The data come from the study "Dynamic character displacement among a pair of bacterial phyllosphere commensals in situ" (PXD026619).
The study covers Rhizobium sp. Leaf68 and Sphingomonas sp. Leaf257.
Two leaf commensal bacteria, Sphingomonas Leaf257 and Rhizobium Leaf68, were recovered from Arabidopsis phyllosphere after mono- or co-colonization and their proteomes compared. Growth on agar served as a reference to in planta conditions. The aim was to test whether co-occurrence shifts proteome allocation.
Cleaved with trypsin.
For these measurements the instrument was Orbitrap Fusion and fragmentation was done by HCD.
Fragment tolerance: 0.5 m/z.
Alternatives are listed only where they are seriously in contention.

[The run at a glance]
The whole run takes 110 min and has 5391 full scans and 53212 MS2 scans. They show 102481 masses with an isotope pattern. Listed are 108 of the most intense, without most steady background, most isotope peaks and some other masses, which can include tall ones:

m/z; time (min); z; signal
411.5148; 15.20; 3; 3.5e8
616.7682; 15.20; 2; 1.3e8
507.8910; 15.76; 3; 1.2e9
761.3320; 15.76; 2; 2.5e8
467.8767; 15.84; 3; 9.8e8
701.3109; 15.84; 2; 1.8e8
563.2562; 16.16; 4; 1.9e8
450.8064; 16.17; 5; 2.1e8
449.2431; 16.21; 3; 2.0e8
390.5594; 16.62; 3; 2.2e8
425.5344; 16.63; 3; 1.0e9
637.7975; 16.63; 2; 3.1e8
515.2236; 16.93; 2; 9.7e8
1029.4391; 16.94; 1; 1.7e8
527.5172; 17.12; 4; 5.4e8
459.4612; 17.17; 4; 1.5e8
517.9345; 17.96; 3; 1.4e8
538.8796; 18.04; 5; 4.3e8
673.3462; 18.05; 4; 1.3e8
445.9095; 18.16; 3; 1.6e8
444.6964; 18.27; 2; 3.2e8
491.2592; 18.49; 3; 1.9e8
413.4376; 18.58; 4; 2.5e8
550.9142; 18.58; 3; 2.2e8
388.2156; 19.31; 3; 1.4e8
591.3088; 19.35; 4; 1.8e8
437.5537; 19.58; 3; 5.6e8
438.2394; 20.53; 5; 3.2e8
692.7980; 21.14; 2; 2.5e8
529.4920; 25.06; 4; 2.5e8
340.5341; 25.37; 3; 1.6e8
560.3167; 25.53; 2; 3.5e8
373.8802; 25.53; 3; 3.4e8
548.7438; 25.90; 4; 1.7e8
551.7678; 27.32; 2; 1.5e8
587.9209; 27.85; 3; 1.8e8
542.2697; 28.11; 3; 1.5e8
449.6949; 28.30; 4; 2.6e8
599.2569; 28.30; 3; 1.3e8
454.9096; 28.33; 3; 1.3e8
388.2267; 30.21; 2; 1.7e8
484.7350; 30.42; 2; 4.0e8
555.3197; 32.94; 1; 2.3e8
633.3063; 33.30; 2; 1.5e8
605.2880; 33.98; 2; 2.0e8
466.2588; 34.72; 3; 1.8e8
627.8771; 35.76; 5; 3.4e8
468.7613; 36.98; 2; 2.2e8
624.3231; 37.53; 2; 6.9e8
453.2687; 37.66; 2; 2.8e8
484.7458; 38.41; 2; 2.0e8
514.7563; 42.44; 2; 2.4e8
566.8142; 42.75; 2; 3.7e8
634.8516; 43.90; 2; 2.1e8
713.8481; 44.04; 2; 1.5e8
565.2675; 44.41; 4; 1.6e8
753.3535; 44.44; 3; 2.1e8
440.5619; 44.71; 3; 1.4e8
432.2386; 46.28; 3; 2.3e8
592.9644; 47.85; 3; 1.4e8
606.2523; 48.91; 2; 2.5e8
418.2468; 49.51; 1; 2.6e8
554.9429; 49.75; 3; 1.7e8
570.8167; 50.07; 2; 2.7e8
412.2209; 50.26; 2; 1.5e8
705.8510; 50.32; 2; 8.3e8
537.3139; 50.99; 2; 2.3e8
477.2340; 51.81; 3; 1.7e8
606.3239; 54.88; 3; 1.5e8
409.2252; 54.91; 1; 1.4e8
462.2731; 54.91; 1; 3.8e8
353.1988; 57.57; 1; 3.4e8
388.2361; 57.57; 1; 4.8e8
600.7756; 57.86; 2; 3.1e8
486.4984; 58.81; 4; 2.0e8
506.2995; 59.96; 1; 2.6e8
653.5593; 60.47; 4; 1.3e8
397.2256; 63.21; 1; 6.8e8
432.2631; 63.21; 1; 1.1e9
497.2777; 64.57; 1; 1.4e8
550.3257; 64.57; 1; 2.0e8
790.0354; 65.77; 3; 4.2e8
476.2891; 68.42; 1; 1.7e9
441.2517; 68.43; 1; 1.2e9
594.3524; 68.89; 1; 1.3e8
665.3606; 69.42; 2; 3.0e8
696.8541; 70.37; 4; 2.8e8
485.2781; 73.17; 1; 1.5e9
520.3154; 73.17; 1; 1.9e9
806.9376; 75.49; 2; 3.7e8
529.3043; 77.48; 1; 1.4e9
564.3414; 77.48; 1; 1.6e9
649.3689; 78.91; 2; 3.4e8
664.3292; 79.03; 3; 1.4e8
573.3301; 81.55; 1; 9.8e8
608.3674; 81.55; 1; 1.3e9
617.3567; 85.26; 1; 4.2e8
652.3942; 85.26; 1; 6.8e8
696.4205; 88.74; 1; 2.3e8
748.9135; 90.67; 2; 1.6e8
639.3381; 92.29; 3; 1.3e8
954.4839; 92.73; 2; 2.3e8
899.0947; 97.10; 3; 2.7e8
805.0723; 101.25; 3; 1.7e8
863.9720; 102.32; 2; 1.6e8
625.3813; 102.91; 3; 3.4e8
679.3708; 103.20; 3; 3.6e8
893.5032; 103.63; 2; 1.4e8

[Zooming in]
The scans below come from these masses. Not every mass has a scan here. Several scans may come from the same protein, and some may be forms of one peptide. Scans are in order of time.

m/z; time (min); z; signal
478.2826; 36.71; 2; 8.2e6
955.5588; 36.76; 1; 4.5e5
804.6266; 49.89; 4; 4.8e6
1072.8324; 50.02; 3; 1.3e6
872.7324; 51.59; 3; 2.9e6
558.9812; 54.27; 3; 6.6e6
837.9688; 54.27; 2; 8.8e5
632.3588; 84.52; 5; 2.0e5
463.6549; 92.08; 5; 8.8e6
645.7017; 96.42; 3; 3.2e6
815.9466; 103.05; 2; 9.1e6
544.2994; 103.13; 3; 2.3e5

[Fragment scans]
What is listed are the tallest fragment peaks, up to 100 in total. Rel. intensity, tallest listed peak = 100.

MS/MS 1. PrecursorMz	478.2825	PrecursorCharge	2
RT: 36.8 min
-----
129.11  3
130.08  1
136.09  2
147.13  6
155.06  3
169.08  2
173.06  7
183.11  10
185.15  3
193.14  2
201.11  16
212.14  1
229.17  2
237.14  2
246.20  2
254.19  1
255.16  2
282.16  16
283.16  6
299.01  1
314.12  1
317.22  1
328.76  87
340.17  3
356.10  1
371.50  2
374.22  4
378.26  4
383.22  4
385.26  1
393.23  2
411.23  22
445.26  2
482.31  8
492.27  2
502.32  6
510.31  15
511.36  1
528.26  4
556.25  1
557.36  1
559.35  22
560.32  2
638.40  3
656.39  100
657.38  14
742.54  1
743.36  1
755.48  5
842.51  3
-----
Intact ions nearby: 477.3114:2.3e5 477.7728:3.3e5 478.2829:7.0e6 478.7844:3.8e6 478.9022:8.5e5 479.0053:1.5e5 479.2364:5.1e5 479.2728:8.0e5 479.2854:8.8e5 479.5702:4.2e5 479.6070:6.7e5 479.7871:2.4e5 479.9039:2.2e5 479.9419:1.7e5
Assigned peaks:
ion	m/z
y8	656.39
y8(2+)	328.76
y7	559.35
b2	201.11
b3-18	282.16
y8 M+1	657.38
b2-18	183.11
a2	173.06
y1	147.13
y6	502.32
y9	755.48
y4	374.22
y9(2+)	378.26
y10	842.51
y8-18	638.40
y1-18	129.11
y5	445.26
y7 M+1	560.32
y2	246.20
y3	317.22
Top hit: LSVPGGAGAVK (99%)
From: DUF4267 domain-containing protein (HKX05_01140, A0A7Y7QXW2, Sphingomonas sanguinis)

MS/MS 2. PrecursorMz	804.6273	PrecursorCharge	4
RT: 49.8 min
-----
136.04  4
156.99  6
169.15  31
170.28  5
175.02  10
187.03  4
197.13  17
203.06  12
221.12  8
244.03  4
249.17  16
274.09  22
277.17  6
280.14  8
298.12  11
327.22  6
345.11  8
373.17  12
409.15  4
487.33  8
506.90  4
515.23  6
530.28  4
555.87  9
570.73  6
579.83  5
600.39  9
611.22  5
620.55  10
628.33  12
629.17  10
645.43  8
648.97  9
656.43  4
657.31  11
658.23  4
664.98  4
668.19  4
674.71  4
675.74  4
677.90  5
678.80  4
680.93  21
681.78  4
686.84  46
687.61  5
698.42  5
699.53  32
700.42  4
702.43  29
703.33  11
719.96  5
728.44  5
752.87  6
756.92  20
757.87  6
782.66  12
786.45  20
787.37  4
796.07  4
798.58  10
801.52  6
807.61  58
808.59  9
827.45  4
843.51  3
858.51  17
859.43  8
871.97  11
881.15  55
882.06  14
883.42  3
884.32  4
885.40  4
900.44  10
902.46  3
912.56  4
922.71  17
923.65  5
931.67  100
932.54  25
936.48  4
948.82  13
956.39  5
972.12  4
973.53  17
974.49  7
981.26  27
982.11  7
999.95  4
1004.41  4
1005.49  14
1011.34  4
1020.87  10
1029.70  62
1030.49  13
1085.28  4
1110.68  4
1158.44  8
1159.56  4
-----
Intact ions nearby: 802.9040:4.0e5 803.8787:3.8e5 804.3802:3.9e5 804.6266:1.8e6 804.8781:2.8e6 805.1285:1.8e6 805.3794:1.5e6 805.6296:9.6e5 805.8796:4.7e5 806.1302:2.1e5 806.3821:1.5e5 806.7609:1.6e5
Assigned peaks:
ion	m/z
y19(2+)	931.67
y21(2+)	1029.70
y17(2+)	807.61
y18(2+)	881.15
y21(3+)	686.84
y15(2+)	699.53
y8	702.43
y20(2+)	981.26
b3	274.09
y16(2+)	756.92
b8	786.45
y11	973.53
y10	858.51
y31(3+)	1005.49
y29(3+) or b30(3+)	948.82
b2	203.06
y7-17 or b13(2+)	628.33
b4	373.17
y18-18(2+)	871.97
b7	657.31
y8 M+1	703.33
b10	900.44
y1 or a2	175.02
y13(2+)	620.55
y17-18(2+)	798.58
b6	600.39
y12(2+)	555.87
y5	487.33
y10 M+1	859.43
y7	645.43
b12 or y23(2+)	1158.44
y11 M+1	974.49
b11(2+)	515.23
y9	801.52
y12	1110.68
b7 M+1	658.23
b8 M+1	787.37
b10-17	883.42
Top hit: SDAVARGEGGEEPVTFTDTGEHDGVGGTGGVVR (99%)
From: Uncharacterized protein (N4G62_11265, A0ABU5LRN1, Sphingomonas sanguinis)

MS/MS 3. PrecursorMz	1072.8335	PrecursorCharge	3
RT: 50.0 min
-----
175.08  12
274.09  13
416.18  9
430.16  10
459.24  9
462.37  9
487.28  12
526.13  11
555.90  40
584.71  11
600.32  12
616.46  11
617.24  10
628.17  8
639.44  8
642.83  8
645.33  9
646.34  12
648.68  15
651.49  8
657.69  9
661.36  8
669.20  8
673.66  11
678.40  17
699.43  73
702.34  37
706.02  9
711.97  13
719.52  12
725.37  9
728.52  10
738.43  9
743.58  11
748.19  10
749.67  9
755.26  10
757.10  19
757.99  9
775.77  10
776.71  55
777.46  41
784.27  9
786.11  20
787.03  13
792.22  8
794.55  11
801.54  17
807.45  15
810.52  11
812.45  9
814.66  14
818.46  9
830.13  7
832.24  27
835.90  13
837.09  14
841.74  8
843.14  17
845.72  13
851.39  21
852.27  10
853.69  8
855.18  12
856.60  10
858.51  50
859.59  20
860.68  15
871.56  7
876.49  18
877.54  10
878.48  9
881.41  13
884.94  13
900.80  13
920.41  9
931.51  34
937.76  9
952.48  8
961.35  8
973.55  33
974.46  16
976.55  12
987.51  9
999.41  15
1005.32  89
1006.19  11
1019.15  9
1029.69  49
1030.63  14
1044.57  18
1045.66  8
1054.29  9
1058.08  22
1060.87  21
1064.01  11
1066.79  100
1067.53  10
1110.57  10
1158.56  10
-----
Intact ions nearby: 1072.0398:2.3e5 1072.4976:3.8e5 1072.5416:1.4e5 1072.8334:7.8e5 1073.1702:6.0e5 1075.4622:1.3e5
Assigned peaks:
ion	m/z
parent-18(3+)	1066.79
y31(3+)	1005.32
y15(2+)	699.43
y10	858.51
y21(2+)	1029.69
y12(2+)	555.90
y8	702.34
y19(2+)	931.51
y11	973.55
y10 M+1	859.59
y16(2+)	757.10
y9	801.54
y11 M+1	974.46
y17(2+)	807.45
b3 or y2	274.09
y1 or a2	175.08
b6	600.32
y5	487.28
b15(2+)	728.52
y4	430.16
b12 or y23(2+)	1158.56
y12	1110.57
y7	645.33
b7-18	639.44
Top hit: SDAVARGEGGEEPVTFTDTGEHDGVGGTGGVVR via the M+1 peak (99%)
From: Uncharacterized protein (N4G62_11265, A0ABU5LRN1, Sphingomonas sanguinis)

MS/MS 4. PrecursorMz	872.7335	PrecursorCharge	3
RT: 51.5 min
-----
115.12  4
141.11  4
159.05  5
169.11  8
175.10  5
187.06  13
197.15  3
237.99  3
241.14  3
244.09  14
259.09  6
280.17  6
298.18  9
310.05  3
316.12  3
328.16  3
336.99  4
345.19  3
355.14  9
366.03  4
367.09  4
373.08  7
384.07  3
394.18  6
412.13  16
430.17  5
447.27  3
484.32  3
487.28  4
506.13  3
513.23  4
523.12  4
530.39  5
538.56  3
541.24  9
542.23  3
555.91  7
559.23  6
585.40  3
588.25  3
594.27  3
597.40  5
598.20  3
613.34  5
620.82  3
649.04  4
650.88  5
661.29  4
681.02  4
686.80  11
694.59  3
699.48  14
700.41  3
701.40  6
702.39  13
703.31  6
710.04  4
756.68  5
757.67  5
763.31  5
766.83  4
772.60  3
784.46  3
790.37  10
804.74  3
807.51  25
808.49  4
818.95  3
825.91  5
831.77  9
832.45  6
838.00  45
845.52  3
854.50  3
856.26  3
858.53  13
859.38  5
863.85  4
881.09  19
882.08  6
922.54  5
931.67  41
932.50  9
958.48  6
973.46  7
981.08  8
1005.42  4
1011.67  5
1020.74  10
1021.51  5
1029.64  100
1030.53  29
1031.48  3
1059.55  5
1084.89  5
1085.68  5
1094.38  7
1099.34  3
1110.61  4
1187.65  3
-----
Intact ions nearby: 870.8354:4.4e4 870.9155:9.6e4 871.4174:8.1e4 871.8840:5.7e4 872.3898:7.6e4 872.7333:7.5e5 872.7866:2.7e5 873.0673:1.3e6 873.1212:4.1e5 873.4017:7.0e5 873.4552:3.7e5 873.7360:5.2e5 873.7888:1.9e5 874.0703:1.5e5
Against scan 2, the neutral mass is about 599.30 Da lighter. The peaks in common include that scan's y12, y15(2+), y17(2+), y18(2+), y19(2+), y20(2+), y21(2+) and y21(3+). Shifted by that mass: that scan's b8 to 187.06 (b2 here).
Assigned peaks:
ion	m/z
y21(2+)	1029.64
y19(2+)	931.67
y17(2+)	807.51
y18(2+)	881.09
b5-18	412.13
b3	244.09
y15(2+)	699.48
y8	702.39
b2	187.06
y10	858.53
y21(3+)	686.80
y21-18(2+)	1020.74
y3-18	355.14
b6-18	541.24
y20(2+)	981.08
y11	973.46
b6	559.23
y8 M+1	703.31
a2	159.05
y1	175.10
y10 M+1	859.38
y12	1110.61
b6-18 M+1	542.23
y6	588.25
y9-17	784.46
Top hit: GEGGEEPVTFTDTGEHDGVGGTGGVVR (99%)
From: Uncharacterized protein (N4G62_11265, A0ABU5LRN1, Sphingomonas sanguinis)

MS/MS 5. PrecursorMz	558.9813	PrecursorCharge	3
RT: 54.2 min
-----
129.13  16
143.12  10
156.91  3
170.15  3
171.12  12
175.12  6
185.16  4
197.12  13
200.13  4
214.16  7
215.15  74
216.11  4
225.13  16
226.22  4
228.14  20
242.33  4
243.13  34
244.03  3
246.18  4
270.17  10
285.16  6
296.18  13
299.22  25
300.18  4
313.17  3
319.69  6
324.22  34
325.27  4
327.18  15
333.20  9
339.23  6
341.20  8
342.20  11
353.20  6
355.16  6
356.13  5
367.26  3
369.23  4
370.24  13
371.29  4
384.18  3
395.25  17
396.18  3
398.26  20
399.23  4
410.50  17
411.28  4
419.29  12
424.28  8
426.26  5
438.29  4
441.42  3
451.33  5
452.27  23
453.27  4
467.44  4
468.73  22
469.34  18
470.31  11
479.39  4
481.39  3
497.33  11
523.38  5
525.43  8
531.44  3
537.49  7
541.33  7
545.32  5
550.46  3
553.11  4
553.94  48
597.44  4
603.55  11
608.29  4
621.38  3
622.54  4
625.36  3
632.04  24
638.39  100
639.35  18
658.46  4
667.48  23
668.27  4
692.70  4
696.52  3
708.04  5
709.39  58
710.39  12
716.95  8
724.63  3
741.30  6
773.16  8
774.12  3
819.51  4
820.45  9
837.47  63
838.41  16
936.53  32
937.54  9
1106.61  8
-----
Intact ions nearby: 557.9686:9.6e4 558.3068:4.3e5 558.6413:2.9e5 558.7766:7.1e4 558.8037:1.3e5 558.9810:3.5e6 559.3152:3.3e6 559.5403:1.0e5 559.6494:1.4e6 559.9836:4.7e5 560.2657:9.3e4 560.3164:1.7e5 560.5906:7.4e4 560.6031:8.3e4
Assigned peaks:
ion	m/z
y6	638.39
a2	215.15
y8	837.47
y7	709.39
y11(2+)	553.94
b2	243.13
b3-18	324.22
y9	936.53
y13(2+)	632.04
b5-18 or y4-18	452.27
y14(2+)	667.48
y9(2+)	468.73
y2-18	228.14
y6 M+1	639.35
b4-18	395.25
y8 M+1	838.41
b2-18	225.13
b8(2+)	370.24
y7 M+1	710.39
y8(2+)	419.29
b3	342.20
y4 or b5	470.31
y12(2+) or b13(2+)	603.55
y8-17 or b9-18	820.45
y9 M+1	937.54
y3	333.20
y15(2+)	716.95
y11	1106.61
y10(2+)	525.43
y5	541.33
y1	175.12
y2	246.18
b4-18 M+1	396.18
y6-17	621.38
Top hit: EIVAGVGLVQAPAHSAR (99%)
From: DUF4267 domain-containing protein (HKX05_01140, A0A7Y7QXW2, Sphingomonas sanguinis)

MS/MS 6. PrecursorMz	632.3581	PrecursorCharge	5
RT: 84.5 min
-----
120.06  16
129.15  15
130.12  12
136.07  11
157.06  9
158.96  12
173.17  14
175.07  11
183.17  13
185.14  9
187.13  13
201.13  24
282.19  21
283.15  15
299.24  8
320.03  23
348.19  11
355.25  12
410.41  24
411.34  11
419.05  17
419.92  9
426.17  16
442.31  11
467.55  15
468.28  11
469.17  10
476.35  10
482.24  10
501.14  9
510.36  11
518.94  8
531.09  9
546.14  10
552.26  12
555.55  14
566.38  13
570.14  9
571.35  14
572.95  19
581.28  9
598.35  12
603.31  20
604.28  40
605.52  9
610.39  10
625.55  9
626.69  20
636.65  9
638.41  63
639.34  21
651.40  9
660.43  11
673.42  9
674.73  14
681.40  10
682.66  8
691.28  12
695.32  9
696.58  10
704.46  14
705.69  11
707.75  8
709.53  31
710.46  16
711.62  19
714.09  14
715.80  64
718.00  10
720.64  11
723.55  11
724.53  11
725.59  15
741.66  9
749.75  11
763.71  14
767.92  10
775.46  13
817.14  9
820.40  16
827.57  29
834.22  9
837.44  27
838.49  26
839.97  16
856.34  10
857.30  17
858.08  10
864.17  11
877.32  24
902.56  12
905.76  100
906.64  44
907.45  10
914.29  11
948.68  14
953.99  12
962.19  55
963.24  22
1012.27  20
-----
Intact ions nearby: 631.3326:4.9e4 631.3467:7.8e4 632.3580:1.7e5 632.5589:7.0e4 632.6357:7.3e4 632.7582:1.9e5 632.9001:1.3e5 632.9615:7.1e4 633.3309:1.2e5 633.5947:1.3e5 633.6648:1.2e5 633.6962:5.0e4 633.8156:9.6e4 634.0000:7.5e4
Against scan 5, the neutral mass is about 1482.83 Da heavier. Recurring here: scan 5's y1, y6, y7 and y8.
Assigned peaks:
ion	m/z
y6	638.41
y7	709.53
y8	837.44
b2	201.13
b3-18	282.19
y8-17	820.40
b20(2+)	948.68
a2	173.17
imm Y	136.07
y1	175.07
Top hit: LSVPGGAGAVKAYGVREIVAGVGLVQAPAHSAR (90%)
From: DUF4267 domain-containing protein (HKX05_01140, A0A7Y7QXW2, Sphingomonas sanguinis)

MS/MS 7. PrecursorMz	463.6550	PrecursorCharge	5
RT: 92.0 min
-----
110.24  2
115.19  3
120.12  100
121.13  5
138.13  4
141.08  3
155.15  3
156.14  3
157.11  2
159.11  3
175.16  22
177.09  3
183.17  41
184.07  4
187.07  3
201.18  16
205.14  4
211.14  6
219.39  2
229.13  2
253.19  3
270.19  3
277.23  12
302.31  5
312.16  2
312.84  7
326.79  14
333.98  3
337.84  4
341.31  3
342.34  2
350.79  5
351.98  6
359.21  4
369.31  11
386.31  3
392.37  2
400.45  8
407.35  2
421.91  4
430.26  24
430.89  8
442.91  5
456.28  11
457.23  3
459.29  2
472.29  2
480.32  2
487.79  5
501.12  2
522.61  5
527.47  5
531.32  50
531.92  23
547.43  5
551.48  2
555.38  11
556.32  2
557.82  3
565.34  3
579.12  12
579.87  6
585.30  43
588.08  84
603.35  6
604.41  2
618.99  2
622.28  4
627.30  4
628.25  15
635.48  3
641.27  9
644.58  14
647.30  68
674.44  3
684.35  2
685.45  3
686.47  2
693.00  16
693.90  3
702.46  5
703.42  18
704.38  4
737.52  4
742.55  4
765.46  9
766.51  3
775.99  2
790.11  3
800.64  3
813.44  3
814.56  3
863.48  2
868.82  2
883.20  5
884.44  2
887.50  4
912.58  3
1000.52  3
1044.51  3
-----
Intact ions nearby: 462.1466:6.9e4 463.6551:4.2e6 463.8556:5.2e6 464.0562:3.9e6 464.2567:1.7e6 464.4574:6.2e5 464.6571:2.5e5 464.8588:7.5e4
Assigned peaks: no assignments
Top hit: no confident match

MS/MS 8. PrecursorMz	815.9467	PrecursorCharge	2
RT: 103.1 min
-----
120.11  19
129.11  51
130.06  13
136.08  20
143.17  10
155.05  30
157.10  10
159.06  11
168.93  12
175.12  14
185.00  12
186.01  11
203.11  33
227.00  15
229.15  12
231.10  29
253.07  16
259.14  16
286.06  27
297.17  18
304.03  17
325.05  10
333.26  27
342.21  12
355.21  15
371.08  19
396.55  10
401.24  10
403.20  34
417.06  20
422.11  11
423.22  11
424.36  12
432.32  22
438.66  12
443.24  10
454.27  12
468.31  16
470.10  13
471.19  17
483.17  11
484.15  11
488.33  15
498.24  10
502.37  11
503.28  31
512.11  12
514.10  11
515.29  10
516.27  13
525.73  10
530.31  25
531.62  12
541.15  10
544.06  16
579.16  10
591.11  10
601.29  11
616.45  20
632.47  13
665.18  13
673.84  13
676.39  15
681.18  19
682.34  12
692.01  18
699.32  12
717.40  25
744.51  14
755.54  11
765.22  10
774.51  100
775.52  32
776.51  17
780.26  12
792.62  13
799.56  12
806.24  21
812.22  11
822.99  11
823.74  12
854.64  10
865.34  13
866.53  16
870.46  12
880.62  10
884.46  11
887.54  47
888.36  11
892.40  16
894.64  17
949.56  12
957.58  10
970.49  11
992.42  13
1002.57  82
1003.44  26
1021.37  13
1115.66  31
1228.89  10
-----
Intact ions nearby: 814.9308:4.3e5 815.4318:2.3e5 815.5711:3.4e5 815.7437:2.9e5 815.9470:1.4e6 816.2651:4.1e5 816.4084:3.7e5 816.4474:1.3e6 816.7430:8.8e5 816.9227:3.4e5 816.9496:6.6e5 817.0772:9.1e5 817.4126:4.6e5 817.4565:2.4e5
Assigned peaks:
ion	m/z
y8	774.51
y10	1002.57
y9	887.54
b4	403.20
a2	203.11
y8 M+1	775.52
y11	1115.66
y5	503.28
b2	231.10
y3	333.26
y10 M+1	1003.44
y7	717.40
y4	432.32
y6	616.45
b7	744.51
y1	175.12
b5	516.27
y2-17	229.15
y9 M+1	888.36
y12	1228.89
y1-18	157.10
b5-18	498.24
Top hit: VMGDLLDLGTLAVSAR (99%)
From: DUF4267 domain-containing protein (HKX05_01140, A0A7Y7QXW2, Sphingomonas sanguinis)

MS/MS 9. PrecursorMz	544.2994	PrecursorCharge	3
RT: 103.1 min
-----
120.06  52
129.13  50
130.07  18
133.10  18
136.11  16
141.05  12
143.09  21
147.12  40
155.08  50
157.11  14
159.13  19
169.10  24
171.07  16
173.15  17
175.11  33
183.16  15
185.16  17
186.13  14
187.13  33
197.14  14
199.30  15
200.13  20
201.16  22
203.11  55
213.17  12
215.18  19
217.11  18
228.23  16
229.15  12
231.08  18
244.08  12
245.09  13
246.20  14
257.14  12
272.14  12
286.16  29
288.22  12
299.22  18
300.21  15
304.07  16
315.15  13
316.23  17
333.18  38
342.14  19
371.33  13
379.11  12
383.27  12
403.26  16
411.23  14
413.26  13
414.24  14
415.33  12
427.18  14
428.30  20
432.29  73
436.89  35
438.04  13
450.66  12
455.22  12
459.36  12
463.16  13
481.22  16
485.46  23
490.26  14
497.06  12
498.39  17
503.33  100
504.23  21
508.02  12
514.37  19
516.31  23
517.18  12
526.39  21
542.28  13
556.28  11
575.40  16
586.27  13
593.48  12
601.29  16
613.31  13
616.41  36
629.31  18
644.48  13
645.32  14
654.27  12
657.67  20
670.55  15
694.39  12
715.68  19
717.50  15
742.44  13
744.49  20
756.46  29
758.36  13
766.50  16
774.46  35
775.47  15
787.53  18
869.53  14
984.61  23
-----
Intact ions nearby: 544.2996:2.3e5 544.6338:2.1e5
The same neutral mass as scan 8, in a different charge state and at about the same time. Shared peaks include that scan's b7, y1, y3, y4, y5, y6, y7 and y8.
Assigned peaks:
ion	m/z
y5	503.33
y4	432.29
a2	203.11
y3	333.18
y6	616.41
y8	774.46
y1	175.11
b5	516.31
y5 M+1	504.23
b7	744.49
b6	629.31
b2	231.08
y3-17	316.23
b4	403.26
y15(2+)	766.50
y7	717.50
y8 M+1	775.47
y1-18	157.11
y2	246.20
y4-18	414.24
b2-18	213.17
b3	288.22
Top hit: VMGDLLDLGTLAVSAR (99%)
From: DUF4267 domain-containing protein (HKX05_01140, A0A7Y7QXW2, Sphingomonas sanguinis)

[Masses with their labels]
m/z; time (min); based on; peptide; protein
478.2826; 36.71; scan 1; LSVPGGAGAVK; DUF4267 domain-containing protein (A0A7Y7QXW2)
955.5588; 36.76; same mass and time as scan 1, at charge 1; LSVPGGAGAVK; DUF4267 domain-containing protein (A0A7Y7QXW2)
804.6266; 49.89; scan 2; SDAVARGEGGEEPVTFTDTGEHDGVGGTGGVVR; Uncharacterized protein (A0ABU5LRN1)
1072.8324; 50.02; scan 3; SDAVARGEGGEEPVTFTDTGEHDGVGGTGGVVR via the M+1 peak; Uncharacterized protein (A0ABU5LRN1)
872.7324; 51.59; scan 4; GEGGEEPVTFTDTGEHDGVGGTGGVVR; Uncharacterized protein (A0ABU5LRN1)
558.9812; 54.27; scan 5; EIVAGVGLVQAPAHSAR; DUF4267 domain-containing protein (A0A7Y7QXW2)
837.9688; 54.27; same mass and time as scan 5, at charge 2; EIVAGVGLVQAPAHSAR; DUF4267 domain-containing protein (A0A7Y7QXW2)
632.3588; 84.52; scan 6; LSVPGGAGAVKAYGVREIVAGVGLVQAPAHSAR; DUF4267 domain-containing protein (A0A7Y7QXW2)
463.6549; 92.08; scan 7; unknown; -
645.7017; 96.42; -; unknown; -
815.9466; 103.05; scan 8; VMGDLLDLGTLAVSAR; DUF4267 domain-containing protein (A0A7Y7QXW2)
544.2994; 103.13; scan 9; VMGDLLDLGTLAVSAR; DUF4267 domain-containing protein (A0A7Y7QXW2)

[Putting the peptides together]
- Scans 1, 5, 6, 8 and 9: 4 peptides of DUF4267 domain-containing protein (HKX05_01140, A0A7Y7QXW2, Sphingomonas sanguinis). These scans cover residues 32-64 and 69-84 of its 125 residues.
- Scans 2, 3 and 4: 2 peptides of Uncharacterized protein (N4G62_11265, A0ABU5LRN1, Sphingomonas sanguinis). These scans cover residues 42-74 of its 81 residues.